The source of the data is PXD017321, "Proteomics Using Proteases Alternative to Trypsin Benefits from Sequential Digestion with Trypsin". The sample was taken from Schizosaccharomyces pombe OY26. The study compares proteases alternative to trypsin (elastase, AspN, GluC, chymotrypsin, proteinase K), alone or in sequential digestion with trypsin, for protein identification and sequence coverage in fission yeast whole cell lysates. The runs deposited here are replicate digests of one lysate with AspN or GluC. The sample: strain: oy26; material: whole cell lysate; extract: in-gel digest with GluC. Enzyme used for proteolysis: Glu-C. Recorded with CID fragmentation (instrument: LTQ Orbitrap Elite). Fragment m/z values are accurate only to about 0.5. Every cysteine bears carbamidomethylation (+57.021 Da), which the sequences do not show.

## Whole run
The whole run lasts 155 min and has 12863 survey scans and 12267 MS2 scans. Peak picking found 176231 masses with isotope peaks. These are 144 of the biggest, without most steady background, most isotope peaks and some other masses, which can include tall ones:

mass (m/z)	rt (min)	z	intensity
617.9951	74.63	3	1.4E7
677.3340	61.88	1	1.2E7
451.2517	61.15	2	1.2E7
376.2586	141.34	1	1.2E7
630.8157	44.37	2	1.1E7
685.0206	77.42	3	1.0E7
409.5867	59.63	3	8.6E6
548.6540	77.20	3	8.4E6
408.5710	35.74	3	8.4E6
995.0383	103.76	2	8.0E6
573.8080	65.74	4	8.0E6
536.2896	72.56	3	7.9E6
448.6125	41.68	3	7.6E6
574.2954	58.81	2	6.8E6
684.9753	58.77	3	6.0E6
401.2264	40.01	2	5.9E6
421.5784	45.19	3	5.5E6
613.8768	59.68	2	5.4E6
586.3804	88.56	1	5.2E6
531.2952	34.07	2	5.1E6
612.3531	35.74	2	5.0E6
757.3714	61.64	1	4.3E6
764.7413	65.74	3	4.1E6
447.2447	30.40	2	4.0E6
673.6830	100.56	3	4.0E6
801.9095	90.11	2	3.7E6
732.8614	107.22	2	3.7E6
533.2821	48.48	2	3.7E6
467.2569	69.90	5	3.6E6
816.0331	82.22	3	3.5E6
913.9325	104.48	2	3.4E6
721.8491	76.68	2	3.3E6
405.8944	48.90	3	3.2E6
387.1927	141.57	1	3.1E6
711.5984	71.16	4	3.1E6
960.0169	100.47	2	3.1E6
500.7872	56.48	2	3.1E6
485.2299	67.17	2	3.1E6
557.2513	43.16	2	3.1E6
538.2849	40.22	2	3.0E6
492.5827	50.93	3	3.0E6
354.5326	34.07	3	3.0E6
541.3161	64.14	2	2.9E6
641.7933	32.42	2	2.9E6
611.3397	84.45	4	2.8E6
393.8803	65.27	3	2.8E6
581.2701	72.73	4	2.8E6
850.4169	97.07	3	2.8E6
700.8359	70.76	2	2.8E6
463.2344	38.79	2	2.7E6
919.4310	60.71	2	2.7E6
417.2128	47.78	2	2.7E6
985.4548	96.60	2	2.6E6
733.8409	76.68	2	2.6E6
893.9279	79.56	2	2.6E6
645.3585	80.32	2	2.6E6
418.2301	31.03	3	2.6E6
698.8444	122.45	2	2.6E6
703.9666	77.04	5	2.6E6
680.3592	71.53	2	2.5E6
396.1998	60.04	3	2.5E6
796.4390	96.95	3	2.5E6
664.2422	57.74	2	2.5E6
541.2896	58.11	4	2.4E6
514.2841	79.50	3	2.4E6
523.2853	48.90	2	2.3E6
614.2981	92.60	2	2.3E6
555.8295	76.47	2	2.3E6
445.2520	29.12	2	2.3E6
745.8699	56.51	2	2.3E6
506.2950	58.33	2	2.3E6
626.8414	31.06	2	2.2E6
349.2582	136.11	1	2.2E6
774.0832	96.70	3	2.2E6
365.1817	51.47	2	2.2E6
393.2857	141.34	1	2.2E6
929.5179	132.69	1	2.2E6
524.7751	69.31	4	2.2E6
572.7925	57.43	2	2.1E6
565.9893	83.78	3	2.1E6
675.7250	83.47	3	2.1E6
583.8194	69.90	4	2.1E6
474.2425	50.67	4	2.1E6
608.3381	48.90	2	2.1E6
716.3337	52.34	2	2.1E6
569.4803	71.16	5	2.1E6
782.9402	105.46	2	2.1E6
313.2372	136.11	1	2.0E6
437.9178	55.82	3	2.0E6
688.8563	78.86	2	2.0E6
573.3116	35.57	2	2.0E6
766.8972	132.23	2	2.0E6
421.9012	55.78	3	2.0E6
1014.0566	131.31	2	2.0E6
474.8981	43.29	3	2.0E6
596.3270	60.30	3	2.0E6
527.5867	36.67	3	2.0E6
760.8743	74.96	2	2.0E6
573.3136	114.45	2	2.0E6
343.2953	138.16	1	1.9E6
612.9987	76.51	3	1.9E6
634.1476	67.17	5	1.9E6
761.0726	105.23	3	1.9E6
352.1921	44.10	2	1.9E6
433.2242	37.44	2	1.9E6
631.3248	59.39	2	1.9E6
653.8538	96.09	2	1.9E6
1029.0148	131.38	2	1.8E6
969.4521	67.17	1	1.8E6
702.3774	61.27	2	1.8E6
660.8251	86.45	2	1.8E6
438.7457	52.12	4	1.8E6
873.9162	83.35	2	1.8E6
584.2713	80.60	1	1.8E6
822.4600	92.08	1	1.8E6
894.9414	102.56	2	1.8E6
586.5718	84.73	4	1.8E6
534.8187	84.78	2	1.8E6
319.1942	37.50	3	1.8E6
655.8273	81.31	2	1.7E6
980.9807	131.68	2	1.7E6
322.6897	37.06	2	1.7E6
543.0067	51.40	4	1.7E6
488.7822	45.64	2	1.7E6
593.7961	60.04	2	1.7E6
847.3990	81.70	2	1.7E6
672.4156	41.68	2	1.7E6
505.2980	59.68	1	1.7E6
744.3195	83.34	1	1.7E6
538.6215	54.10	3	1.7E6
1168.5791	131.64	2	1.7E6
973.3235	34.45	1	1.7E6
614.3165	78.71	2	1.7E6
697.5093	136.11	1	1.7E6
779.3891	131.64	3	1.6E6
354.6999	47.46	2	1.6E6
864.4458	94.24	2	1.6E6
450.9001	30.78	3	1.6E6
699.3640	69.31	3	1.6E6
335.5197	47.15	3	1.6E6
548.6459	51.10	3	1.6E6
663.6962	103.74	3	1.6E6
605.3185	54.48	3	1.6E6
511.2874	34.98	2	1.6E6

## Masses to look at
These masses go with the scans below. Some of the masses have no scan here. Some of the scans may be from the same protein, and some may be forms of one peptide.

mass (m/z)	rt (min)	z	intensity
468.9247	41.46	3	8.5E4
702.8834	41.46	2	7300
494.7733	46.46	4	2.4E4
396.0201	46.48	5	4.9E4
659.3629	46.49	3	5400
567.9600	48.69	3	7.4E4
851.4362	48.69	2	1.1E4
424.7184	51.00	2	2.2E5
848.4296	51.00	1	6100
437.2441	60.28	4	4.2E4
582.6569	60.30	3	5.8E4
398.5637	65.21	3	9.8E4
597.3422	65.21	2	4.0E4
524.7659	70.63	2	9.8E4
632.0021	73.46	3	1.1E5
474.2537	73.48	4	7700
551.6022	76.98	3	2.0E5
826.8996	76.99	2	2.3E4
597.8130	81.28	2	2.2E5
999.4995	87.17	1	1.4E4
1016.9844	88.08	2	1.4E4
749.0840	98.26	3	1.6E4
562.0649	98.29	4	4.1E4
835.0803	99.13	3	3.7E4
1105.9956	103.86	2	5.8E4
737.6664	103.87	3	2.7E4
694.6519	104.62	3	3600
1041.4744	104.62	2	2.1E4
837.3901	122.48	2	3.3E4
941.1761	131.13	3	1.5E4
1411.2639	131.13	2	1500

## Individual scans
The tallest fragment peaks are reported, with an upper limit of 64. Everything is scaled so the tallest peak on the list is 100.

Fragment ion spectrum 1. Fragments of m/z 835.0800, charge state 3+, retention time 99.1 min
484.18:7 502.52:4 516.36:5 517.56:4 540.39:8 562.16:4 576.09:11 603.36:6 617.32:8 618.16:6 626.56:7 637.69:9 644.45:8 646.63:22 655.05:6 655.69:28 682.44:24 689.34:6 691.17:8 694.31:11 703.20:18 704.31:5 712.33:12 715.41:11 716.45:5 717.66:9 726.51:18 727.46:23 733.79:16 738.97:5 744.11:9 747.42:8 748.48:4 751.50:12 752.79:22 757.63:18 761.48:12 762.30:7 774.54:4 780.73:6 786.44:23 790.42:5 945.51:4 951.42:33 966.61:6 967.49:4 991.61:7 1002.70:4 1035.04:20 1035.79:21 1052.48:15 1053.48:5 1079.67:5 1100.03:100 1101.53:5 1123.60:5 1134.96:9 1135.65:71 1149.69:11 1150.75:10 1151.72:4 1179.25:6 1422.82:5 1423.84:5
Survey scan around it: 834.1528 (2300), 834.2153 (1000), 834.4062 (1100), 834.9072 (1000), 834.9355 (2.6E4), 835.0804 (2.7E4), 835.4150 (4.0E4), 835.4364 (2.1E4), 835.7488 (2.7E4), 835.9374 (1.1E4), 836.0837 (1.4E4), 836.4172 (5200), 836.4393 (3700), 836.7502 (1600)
Fragment ions: y6 (603.36), y10 (1052.48), y11 (1123.60), y11^2+ (562.16), b7 (966.61), b8 (1079.67), b8^2+ (540.39), b9^2+ (576.09), b12^2+ (726.51), b16^2+ (951.42), b18^2+ (1035.04), b19^2+ (1100.03), b20^2+ (1134.96), b21^3+ (786.44), b12-H2O^2+ (717.66), b7 iso1 (967.49), y10 iso1 (1053.48)
Assignment: RYLWYLALATEAPNHTPAEASE - 0.99

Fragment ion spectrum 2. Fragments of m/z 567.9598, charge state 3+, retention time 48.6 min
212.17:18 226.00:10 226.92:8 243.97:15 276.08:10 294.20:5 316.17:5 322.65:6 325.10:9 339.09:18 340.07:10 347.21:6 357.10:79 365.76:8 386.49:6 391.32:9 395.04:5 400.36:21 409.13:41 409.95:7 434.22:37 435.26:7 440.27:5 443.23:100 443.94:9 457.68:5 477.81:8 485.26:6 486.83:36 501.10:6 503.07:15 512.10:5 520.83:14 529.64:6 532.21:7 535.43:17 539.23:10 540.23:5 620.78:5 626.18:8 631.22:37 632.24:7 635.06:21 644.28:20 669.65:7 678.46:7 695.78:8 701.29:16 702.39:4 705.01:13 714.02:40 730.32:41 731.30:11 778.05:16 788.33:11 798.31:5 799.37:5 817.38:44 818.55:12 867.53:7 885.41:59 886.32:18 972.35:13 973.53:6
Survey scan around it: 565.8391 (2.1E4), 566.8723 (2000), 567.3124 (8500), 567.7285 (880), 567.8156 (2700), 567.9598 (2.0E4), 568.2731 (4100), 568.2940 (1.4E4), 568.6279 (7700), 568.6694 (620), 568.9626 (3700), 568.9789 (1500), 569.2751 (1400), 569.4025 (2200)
Fragment ions: y2 (276.08), y3 (347.21), y4 (434.22), y6 (644.28), y6^2+ (322.65), y7 (701.29), y8 (788.33), y9 (885.41), y9^2+ (443.23), y10 (972.35), y10^2+ (486.83), b5 (503.07), b6 (631.22), b6^2+ (316.17), b7 (730.32), b7^2+ (365.76), b8 (817.38), b8^2+ (409.13), b9^2+ (457.68), b10^2+ (501.10), b11^2+ (529.64), b13^2+ (635.06), b14^2+ (678.46), b15^2+ (714.02), b16^2+ (778.05), b5-H2O (485.26), b8-H2O^2+ (400.36), b11-H2O^2+ (520.83), b15-H2O^2+ (705.01), y4 iso1 (435.26), b6 iso1 (632.24), y7 iso1 (702.39), b7 iso1 (731.30), b8 iso1 (818.55), y9 iso1 (886.32), y10 iso1 (973.53)
Assignment: KADSTQVSPSGPISAKE - 0.99

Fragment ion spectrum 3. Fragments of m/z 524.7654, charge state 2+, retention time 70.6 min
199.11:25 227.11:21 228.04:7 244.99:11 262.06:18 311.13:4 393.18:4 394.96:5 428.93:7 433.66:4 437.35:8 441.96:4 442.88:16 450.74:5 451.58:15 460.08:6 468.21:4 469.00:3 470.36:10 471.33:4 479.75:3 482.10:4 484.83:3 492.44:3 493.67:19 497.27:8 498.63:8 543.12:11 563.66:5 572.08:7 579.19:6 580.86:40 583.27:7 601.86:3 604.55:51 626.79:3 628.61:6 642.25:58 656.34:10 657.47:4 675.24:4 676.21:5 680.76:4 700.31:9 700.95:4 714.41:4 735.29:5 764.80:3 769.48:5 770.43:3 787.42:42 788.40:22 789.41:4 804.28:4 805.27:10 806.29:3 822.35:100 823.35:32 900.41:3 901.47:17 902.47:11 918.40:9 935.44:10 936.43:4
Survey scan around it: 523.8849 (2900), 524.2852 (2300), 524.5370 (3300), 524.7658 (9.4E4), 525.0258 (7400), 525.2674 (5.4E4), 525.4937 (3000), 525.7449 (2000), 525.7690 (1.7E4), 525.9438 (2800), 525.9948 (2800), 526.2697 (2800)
Fragment ions: y2 (262.06), y3 (393.18), y4 (579.19), y5 (735.29), y6 (822.35), y7 (935.44), y7^2+ (468.21), b2 (227.11), b4 (470.36), b5 (656.34), b6 (787.42), b7 (901.47), y2-NH3 (244.99), y6-H2O (804.28), y6-NH3 (805.27), y7-NH3 (918.40), b6-H2O (769.48), a2 (199.11), b4 iso1 (471.33), b5 iso1 (657.47), b6 iso1 (788.40), y6-NH3 iso1 (806.29), y6 iso1 (823.35), b7 iso1 (902.47), y7 iso1 (936.43)
Assignment: ILSRWMNE - 0.99

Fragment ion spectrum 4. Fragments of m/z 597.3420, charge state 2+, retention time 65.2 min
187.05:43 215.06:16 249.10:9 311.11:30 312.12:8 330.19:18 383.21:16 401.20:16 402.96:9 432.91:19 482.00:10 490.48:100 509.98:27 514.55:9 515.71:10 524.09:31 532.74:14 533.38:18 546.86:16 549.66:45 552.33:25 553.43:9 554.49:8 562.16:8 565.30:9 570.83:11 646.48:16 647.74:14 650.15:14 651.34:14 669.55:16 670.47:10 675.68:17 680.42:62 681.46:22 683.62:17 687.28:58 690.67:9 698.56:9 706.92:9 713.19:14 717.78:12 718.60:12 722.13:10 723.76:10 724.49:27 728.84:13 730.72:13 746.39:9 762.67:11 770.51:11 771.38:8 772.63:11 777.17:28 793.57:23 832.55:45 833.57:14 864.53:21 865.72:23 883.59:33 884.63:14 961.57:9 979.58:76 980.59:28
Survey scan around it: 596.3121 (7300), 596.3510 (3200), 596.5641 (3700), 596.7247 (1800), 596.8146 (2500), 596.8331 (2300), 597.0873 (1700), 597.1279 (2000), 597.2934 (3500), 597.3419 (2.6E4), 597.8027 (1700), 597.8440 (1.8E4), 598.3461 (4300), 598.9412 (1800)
Fragment ions: y2 (311.11), y4 (552.33), y5 (680.42), y6 (793.57), y7 (864.53), y7^2+ (432.91), y8 (979.58), y8^2+ (490.48), y9^2+ (546.86), b2 (215.06), b3 (330.19), b4 (401.20), b7 (770.51), b8 (883.59), b9^2+ (524.09), y8-H2O (961.57), b4-H2O (383.21), a2 (187.05), y4 iso1 (553.43), y5 iso1 (681.46), b8 iso1 (884.63), y8 iso1 (980.59)
Assignment: TIDAIKKIYE - 0.99

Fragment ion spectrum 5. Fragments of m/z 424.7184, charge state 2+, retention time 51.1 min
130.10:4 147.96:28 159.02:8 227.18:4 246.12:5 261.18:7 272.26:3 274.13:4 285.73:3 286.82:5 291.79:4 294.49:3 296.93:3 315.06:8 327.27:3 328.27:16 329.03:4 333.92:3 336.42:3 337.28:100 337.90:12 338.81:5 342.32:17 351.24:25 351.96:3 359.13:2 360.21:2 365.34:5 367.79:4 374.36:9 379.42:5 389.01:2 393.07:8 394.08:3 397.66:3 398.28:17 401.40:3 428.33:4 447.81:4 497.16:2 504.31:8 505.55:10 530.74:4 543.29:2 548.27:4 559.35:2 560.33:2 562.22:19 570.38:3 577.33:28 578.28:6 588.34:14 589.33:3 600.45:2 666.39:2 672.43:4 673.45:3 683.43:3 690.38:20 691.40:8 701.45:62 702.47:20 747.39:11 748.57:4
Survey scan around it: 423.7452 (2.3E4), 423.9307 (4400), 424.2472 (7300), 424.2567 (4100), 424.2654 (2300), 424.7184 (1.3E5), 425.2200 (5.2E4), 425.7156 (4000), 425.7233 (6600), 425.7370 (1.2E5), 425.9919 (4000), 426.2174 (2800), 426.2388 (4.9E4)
Fragment ions: y1 (147.96), y2 (261.18), y4 (577.33), y5 (690.38), y6 (747.39), y6^2+ (374.36), b2 (159.02), b3 (272.26), b4 (428.33), b5 (588.34), b6 (701.45), b6^2+ (351.24), y1-H2O (130.10), y4-H2O (559.35), y5-H2O (672.43), b5-H2O (570.38), b6-H2O (683.43), y4 iso1 (578.28), b5 iso1 (589.33), y5 iso1 (691.40), b6 iso1 (702.47), y6 iso1 (748.57)
Assignment: TGLRCLE - 0.99

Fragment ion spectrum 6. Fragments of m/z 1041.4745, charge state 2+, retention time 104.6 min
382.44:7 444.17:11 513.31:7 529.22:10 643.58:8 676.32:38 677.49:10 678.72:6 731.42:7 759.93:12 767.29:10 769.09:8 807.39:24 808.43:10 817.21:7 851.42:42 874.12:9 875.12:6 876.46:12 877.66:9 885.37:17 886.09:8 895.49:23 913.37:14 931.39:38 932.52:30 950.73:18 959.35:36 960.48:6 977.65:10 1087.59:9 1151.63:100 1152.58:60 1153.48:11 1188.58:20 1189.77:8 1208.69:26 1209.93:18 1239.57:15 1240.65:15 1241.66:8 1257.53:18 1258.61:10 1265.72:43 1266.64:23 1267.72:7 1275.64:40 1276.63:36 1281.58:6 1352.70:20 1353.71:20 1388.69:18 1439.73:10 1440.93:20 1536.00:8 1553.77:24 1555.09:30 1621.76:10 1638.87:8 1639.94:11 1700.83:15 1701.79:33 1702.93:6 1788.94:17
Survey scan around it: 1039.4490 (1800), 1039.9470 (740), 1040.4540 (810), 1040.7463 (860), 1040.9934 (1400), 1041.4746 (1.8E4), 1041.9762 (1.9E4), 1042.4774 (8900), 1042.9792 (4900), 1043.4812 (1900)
Fragment ions: y4 (529.22), y7 (817.21), y9 (931.39), y10 (1087.59), y11 (1188.58), y12 (1275.64), y13 (1388.69), y15 (1638.87), b4 (444.17), b7 (807.39), b10 (1151.63), b11 (1208.69), b12 (1265.72), b13 (1352.70), b14 (1439.73), b15 (1553.77), b16 (1700.83), y9-H2O (913.37), y12-H2O (1257.53), y15-NH3 (1621.76), b5-H2O (513.31), b6-H2O (676.32), b8-H2O (876.46), b6-H2O iso1 (677.49), b7 iso1 (808.43), b10 iso1 (1152.58), y11 iso1 (1189.77), b12 iso1 (1266.64), y12 iso1 (1276.63), b13 iso1 (1353.71)
Assignment: [Acetyl]-SSQVSYLSTRGGSSNFSFE - 0.99

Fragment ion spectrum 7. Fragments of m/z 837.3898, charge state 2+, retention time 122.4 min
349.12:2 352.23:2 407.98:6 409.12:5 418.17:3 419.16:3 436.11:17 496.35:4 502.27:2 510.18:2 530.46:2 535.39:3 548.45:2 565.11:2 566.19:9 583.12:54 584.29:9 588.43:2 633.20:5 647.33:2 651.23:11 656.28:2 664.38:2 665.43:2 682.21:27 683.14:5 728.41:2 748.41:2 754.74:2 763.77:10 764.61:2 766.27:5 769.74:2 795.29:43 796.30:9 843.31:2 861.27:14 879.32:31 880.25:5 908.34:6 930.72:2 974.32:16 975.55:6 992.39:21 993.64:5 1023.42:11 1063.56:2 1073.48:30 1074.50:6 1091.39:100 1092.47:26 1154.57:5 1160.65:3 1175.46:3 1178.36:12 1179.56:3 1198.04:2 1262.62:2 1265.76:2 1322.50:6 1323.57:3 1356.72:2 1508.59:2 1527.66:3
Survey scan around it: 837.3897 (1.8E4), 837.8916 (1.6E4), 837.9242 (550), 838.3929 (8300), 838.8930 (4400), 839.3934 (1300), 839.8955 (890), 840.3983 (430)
Fragment ions: y3 (409.12), y5 (583.12), y6 (682.21), y7 (795.29), y8 (908.34), y9 (1023.42), y10 (1154.57), y12 (1322.50), b3 (352.23), b6 (651.23), b7 (766.27), b8 (879.32), b9 (992.39), b10 (1091.39), b11 (1178.36), y5-NH3 (566.19), b5-H2O (502.27), b6-H2O (633.20), b8-H2O (861.27), b9-H2O (974.32), b10-H2O (1073.48), b14-H2O (1508.59), y5 iso1 (584.29), y6 iso1 (683.14), y7 iso1 (796.30), b8 iso1 (880.25), b10-H2O iso1 (1074.50), b10 iso1 (1092.47), y12 iso1 (1323.57)
Assignment: TYSPAMDILVSSNFE - 0.99

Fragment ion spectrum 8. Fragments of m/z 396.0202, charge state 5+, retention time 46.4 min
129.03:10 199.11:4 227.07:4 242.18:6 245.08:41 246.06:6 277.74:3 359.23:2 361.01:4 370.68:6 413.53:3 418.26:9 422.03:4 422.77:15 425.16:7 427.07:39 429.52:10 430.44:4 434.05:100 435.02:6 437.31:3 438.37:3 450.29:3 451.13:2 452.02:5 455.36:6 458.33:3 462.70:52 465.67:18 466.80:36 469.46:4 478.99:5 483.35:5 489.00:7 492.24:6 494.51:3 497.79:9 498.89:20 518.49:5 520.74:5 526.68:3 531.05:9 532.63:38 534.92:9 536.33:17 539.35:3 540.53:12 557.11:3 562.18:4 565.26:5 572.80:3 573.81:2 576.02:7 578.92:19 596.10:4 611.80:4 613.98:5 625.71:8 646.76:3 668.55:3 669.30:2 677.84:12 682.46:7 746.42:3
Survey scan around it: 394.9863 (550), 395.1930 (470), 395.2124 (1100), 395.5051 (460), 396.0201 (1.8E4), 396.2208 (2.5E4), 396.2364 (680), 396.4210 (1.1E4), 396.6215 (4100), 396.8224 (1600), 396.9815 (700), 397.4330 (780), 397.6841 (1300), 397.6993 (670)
Fragment ions: y2 (245.08), y11^3+ (465.67), y12^3+ (498.89), y13^3+ (536.33), y14^3+ (578.92), b4 (483.35), b13^3+ (532.63), b7^2+ or y10^3+ (427.07)
Assignment: LKKLVDRSYSTFRHPE - 0.98

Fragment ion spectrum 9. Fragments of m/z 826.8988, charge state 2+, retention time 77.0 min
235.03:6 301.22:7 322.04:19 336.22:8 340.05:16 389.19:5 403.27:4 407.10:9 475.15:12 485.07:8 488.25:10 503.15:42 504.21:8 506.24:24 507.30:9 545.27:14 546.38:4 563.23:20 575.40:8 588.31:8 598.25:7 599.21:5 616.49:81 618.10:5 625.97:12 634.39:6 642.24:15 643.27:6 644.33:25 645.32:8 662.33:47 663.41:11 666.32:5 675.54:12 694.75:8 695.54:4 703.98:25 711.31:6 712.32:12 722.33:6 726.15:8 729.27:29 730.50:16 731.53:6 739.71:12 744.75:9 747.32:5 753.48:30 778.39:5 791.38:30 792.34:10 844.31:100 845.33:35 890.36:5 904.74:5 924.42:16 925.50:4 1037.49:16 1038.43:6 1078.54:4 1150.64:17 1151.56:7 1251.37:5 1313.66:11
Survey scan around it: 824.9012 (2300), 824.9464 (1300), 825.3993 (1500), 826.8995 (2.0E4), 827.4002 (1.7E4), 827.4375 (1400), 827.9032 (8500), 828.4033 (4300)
Fragment ions: y4 (403.27), y6 (575.40), y7 (712.32), y9 (924.42), y10 (1037.49), y11 (1150.64), y12 (1313.66), b3 (340.05), b4 (503.15), b6 (729.27), b7 (844.31), b9 (1078.54), b11^2+ (625.97), b12^2+ (675.54), b13^2+ (703.98), b14^2+ (753.48), y8-H2O (791.38), b3-H2O (322.04), b4-H2O (485.07), b5-H2O (598.25), b6-H2O (711.31), a4 (475.15), a5 (588.31), b4 iso1 (504.21), y8-H2O iso1 (792.34), b7 iso1 (845.33), y9 iso1 (925.50), y10 iso1 (1038.43)
Assignment: SDHYIIDPHTAVGVE - 0.99

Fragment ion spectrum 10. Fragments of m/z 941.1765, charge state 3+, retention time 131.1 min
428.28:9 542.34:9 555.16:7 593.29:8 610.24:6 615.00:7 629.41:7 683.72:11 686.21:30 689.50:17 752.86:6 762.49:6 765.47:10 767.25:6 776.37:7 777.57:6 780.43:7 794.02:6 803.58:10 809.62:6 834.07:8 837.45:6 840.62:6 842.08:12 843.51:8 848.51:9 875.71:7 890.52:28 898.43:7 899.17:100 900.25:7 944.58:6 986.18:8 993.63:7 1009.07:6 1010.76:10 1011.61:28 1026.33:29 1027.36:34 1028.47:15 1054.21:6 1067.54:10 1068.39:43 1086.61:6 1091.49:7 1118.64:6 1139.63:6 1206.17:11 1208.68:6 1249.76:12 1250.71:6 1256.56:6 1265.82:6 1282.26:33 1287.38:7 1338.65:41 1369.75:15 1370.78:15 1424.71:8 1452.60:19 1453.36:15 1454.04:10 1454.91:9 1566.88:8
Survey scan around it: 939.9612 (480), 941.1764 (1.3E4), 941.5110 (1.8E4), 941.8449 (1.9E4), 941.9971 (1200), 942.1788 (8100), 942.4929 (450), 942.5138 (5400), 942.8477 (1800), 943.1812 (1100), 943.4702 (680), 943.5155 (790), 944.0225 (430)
Fragment ions: y9 (1026.33), y10 (1139.63), y13 (1452.60), b8 (767.25), b12^2+ (555.16), b13 (1256.56), b14 (1369.75), b17^2+ (842.08), b18^2+ (898.43), b20^2+ (1010.76), b21^2+ (1067.54), y12-NH3 (1338.65), b12-H2O (1091.49), b14 iso1 (1370.78)
Assignment: AVLKGLANDGGLFIPSEIPQLPSGWIE - 0.90

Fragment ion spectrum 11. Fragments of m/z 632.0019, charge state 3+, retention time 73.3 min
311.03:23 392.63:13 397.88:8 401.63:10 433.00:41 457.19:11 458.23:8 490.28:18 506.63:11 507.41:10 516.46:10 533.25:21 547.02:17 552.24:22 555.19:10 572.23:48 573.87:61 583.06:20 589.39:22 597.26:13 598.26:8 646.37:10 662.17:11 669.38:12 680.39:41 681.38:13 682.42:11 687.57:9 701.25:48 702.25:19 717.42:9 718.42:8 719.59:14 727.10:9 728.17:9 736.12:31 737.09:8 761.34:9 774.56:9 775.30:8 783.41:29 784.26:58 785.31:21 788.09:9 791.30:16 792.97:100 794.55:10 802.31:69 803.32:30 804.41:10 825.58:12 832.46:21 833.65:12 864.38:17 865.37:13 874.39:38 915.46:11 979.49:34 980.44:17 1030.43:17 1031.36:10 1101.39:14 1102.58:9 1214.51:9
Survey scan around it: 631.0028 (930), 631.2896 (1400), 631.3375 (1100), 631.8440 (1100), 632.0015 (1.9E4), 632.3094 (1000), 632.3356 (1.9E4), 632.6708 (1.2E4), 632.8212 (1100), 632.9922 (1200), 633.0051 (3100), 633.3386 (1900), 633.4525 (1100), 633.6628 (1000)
Relative to scan 4, this peptide measures about 700.31 Da heavier. Recurring here: scan 4's y2, y4, y5, y7, y7^2+, y8 and y8^2+. Shifted by that mass, divided by the ion's charge: scan 4's b2 to 915.46 (b8 here), b3 to 1030.43 (b9 here), b4 to 1101.39 (b10 here), b9^2+ to 874.39 (b15^2+ here).
Fragment ions: y2 (311.03), y4 (552.24), y5 (680.39), y7 (864.38), y7^2+ (433.00), y8 (979.49), y8^2+ (490.28), y10^2+ (597.26), y12^2+ (719.59), b4 (457.19), b5 (572.23), b6 (701.25), b7 (802.31), b7^2+ (401.63), b8 (915.46), b9 (1030.43), b10 (1101.39), b11 (1214.51), b13^2+ (736.12), b15^2+ (874.39), b5-NH3 (555.19), b7-H2O (784.26), b14-H2O^2+ (783.41), y9^2+ or y14^3+ (547.02), y5 iso1 (681.38), b6 iso1 (702.25), b7 iso1 (803.32), y8 iso1 (980.44), b9 iso1 (1031.36), b10 iso1 (1102.58)
Assignment: RVSNDETIDAIKKIYE - 0.99

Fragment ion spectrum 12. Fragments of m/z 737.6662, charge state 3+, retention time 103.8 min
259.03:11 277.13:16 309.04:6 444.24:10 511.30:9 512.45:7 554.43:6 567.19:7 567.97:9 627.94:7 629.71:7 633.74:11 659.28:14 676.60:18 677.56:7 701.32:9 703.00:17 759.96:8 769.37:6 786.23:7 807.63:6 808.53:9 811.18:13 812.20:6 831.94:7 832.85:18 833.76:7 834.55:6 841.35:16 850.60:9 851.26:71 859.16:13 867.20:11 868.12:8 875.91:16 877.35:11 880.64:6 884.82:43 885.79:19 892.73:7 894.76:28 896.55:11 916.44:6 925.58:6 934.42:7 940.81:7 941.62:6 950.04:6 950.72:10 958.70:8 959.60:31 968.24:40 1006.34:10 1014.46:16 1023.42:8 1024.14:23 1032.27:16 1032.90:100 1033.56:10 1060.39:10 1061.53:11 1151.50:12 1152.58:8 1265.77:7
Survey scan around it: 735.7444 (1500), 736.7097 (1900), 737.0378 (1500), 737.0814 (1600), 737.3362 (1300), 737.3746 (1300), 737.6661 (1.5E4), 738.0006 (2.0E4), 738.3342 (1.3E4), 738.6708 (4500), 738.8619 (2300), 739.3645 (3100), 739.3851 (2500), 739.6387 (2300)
Against scan 6, the neutral mass is about 129.04 Da heavier. Recurring here: scan 6's b4, b10 and b12. Moved by the same mass: scan 6's y9 to 1060.39 (y10 here).
Fragment ions: y2 (277.13), y4 (511.30), y7 (859.16), y10 (1060.39), y12^2+ (659.28), y13^2+ (703.00), y16^2+ (884.82), b4 (444.24), b10 (1151.50), b12 (1265.77), b12^2+ (633.74), b16^2+ (851.26), b17^2+ (894.76), b18^2+ (968.24), b19^2+ (1032.90), y2-H2O (259.03), y15-H2O^2+ (831.94), b8-NH3 (877.35), b19-H2O^2+ (1023.42), y7-H2O or y15^2+ (841.35), b10 iso1 (1152.58)
Assignment: [Acetyl]-SSQVSYLSTRGGSSNFSFEE - 0.99

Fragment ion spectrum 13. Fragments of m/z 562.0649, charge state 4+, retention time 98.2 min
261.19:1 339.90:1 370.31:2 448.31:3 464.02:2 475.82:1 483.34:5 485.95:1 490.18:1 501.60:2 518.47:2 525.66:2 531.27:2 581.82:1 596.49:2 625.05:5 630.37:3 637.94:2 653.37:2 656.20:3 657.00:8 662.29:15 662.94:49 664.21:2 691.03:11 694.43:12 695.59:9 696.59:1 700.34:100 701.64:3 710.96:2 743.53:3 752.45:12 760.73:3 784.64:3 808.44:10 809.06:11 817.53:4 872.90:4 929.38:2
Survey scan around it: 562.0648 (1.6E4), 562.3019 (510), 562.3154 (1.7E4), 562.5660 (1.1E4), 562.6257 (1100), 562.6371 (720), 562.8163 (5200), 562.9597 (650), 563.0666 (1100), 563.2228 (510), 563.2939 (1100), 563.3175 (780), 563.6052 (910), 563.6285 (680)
Fragment ions: y5 (630.37), y6 (743.53), y14^2+ (784.64), b4 (531.27), b14^2+ (808.44), b18^3+ (700.34), b18-H2O^3+ or b18-NH3^3+ (694.43)
Assignment: RTCIFSGKPNIDILKQIIE - 0.99

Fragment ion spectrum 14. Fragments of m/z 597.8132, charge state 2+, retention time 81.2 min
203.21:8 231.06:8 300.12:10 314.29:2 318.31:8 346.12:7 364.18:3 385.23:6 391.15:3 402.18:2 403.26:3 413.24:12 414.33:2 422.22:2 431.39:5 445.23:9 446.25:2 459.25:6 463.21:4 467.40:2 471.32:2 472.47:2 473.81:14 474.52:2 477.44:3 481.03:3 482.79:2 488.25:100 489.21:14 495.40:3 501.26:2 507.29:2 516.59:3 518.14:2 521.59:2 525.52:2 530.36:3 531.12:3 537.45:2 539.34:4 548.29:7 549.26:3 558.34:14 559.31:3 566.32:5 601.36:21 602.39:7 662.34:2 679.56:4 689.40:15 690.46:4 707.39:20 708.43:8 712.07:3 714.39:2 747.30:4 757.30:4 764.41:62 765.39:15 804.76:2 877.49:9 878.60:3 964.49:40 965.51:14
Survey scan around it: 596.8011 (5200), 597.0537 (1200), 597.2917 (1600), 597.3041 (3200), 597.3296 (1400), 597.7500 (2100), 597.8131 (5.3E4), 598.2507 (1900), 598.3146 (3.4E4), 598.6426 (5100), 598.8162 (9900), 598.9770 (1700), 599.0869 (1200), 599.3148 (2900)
Fragment ions: y3 (391.15), y4 (488.25), y5 (601.36), y6 (764.41), y7 (877.49), y8 (964.49), y9^2+ (548.29), b2 (231.06), b4 (431.39), b6 (707.39), y4-NH3 (471.32), y6-NH3 (747.30), y8-H2O^2+ (473.81), b3-H2O (300.12), b4-H2O (413.24), b6-H2O (689.40), a2 (203.21), a4 (403.26), a5 (566.32), b4-H2O iso1 (414.33), y4 iso1 (489.21), y5 iso1 (602.39), b6-H2O iso1 (690.46), b6 iso1 (708.43), y6 iso1 (765.39), y7 iso1 (878.60), y8 iso1 (965.51)
Assignment: VMSLYIPRSE - 0.99

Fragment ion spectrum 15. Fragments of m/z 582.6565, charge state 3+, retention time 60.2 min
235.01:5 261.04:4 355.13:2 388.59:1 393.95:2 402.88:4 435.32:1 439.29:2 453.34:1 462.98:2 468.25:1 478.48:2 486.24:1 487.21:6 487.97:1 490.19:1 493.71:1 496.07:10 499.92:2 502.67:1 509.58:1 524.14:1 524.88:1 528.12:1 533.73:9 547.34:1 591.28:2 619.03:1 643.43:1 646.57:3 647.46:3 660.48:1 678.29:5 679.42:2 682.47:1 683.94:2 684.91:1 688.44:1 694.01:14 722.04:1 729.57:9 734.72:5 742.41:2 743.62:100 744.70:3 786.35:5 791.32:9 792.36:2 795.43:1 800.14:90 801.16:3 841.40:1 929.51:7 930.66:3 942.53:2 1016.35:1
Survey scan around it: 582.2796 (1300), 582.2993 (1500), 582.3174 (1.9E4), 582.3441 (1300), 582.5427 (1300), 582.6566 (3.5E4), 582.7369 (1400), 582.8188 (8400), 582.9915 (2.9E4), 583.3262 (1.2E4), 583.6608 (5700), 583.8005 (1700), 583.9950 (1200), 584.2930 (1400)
Fragment ions: y2 (261.04), y8 (942.53), b7^2+ (402.88), b12^2+ (694.01), b13^2+ (743.62), b13^3+ (496.07), y11-H2O^2+ (591.28), b7-H2O (786.35), y14^3+ or b14^3+ (533.73), y14^2+ or b14^2+ (800.14)
Assignment: FKRDGTVTVRPEVLE - 0.99

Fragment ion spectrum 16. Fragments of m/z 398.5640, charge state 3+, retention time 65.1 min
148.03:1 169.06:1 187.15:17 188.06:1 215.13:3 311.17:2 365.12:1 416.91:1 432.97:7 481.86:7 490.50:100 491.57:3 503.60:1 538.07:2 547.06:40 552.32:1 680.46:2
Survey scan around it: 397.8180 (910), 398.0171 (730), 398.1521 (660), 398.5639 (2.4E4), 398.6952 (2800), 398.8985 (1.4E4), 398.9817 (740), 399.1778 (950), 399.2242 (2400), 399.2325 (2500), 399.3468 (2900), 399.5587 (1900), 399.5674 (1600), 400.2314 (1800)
Same neutral mass as scan 4, at another charge and at about the same time. Recurring here: that scan's b2, y2, y4, y5, y7^2+, y8^2+ and y9^2+.
Fragment ions: y2 (311.17), y4 (552.32), y5 (680.46), y7^2+ (432.97), y8^2+ (490.50), y9^2+ (547.06), b2 (215.13), a2 (187.15)
Assignment: TIDAIKKIYE - 0.99

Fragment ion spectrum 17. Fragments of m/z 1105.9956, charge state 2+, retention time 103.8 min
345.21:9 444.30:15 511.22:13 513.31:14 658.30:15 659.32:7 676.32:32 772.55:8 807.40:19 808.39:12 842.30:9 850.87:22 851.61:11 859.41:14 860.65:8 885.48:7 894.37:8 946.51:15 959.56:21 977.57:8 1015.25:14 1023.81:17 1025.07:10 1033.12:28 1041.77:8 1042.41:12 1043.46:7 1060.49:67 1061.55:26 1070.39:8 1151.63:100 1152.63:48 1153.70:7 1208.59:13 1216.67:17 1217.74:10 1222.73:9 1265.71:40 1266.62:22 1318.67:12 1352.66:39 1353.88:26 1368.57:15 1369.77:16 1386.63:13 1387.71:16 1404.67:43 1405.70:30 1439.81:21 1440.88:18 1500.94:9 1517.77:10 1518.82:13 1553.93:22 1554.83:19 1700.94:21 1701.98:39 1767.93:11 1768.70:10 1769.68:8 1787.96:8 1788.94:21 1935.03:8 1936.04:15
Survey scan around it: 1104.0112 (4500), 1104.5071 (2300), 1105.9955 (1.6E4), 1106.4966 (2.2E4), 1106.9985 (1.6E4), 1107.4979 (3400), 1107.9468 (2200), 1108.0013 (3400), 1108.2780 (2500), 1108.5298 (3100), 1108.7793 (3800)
The same neutral mass as scan 12, at another charge and at about the same time. Shared peaks include that scan's b4, b10, b12, y4, y7 and y10.
Fragment ions: y4 (511.22), y5 (658.30), y6 (772.55), y7 (859.41), y8 (946.51), y10 (1060.49), y11 (1216.67), y13 (1404.67), y14 (1517.77), y16 (1767.93), y19^2+ (1041.77), b3 (345.21), b4 (444.30), b7 (807.40), b8 (894.37), b10 (1151.63), b11 (1208.59), b12 (1265.71), b13 (1352.66), b14 (1439.81), b15 (1553.93), b16 (1700.94), b17 (1787.96), b18 (1935.03), y10-H2O (1042.41), y13-H2O (1386.63), y13-NH3 (1387.71), b5-H2O (513.31), b6-H2O (676.32), b9-H2O (977.57), b17-H2O^2+ (885.48), b7 iso1 (808.39), y10 iso1 (1061.55), b10 iso1 (1152.63), y11 iso1 (1217.74), b12 iso1 (1266.62), y13 iso1 (1405.70), b14 iso1 (1440.88), b15 iso1 (1554.83)
Assignment: [Acetyl]-SSQVSYLSTRGGSSNFSFEE - 0.99

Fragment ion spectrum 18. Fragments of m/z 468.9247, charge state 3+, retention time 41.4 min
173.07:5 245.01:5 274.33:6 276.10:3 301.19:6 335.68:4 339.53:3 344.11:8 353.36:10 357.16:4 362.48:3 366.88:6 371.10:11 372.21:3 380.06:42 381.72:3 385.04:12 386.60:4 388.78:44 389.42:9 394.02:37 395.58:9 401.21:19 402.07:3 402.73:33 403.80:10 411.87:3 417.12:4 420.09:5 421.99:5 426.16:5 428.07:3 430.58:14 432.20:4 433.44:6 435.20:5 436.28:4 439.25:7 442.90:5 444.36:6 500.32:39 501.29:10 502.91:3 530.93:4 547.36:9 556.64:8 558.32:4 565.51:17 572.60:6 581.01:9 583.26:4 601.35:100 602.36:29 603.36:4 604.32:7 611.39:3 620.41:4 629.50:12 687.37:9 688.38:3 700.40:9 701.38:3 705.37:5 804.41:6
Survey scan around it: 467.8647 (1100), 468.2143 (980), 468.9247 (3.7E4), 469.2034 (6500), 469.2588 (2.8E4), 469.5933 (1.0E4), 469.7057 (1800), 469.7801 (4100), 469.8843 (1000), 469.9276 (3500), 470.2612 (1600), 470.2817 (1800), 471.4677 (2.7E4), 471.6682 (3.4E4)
Fragment ions: y3 (401.21), y4 (500.32), y5 (601.35), y6 (700.40), y10^2+ (565.51), b2 (276.10), b3 (432.20), b4 (547.36), b5 (604.32), b6 (705.37), b6^2+ (353.36), b7 (804.41), b7^2+ (402.73), b9^2+ (502.91), b10^2+ (581.01), b6-H2O (687.37), b6-H2O^2+ (344.11), b7-H2O^2+ (394.02), y11^2+ or b11^2+ (629.50), y3 iso1 (402.07), y4 iso1 (501.29), y5 iso1 (602.36), y6 iso1 (701.38)
Assignment: FKRDGTVTVRPE - 0.99

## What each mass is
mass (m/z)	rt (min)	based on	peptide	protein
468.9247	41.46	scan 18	FKRDGTVTVRPE	thrc
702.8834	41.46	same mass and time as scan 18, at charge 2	FKRDGTVTVRPE	thrc
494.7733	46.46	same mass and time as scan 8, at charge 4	LKKLVDRSYSTFRHPE	thrc
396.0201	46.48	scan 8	LKKLVDRSYSTFRHPE	thrc
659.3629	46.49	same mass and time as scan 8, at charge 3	LKKLVDRSYSTFRHPE	thrc
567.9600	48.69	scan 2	KADSTQVSPSGPISAKE	thrc
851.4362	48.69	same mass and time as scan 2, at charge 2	KADSTQVSPSGPISAKE	thrc
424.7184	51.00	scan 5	TGLRCLE	thrc
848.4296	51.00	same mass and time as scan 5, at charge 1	TGLRCLE	thrc
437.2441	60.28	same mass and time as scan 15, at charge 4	FKRDGTVTVRPEVLE	thrc
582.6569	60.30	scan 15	FKRDGTVTVRPEVLE	thrc
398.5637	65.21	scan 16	TIDAIKKIYE	thrc
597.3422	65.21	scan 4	TIDAIKKIYE	thrc
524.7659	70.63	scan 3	ILSRWMNE	thrc
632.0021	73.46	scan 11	RVSNDETIDAIKKIYE	thrc
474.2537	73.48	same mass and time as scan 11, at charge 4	RVSNDETIDAIKKIYE	thrc
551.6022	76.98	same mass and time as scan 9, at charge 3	SDHYIIDPHTAVGVE	thrc
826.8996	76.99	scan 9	SDHYIIDPHTAVGVE	thrc
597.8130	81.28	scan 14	VMSLYIPRSE	thrc
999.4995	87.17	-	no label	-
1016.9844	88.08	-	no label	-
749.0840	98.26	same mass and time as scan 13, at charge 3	RTCIFSGKPNIDILKQIIE	thrc
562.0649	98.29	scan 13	RTCIFSGKPNIDILKQIIE	thrc
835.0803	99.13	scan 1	RYLWYLALATEAPNHTPAEASE	thrc
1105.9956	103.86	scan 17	[Acetyl]-SSQVSYLSTRGGSSNFSFEE	thrc
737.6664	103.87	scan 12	[Acetyl]-SSQVSYLSTRGGSSNFSFEE	thrc
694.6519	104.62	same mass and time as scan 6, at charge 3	[Acetyl]-SSQVSYLSTRGGSSNFSFE	thrc
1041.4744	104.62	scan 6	[Acetyl]-SSQVSYLSTRGGSSNFSFE	thrc
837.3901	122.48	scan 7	TYSPAMDILVSSNFE	thrc
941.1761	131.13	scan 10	AVLKGLANDGGLFIPSEIPQLPSGWIE	thrc
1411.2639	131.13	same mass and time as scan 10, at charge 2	AVLKGLANDGGLFIPSEIPQLPSGWIE	thrc

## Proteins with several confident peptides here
- Scans 1, 2, 3, 4, 5, 6, 7, 8, 9, 10, 11, 12, 13, 14, 15, 16, 17 and 18: 16 peptides of Threonine synthase (thrc, Q42598). These scans cover residues 2-48, 62-71, 77-92, 312-388, 398-435 and 488-506 of its 514 residues.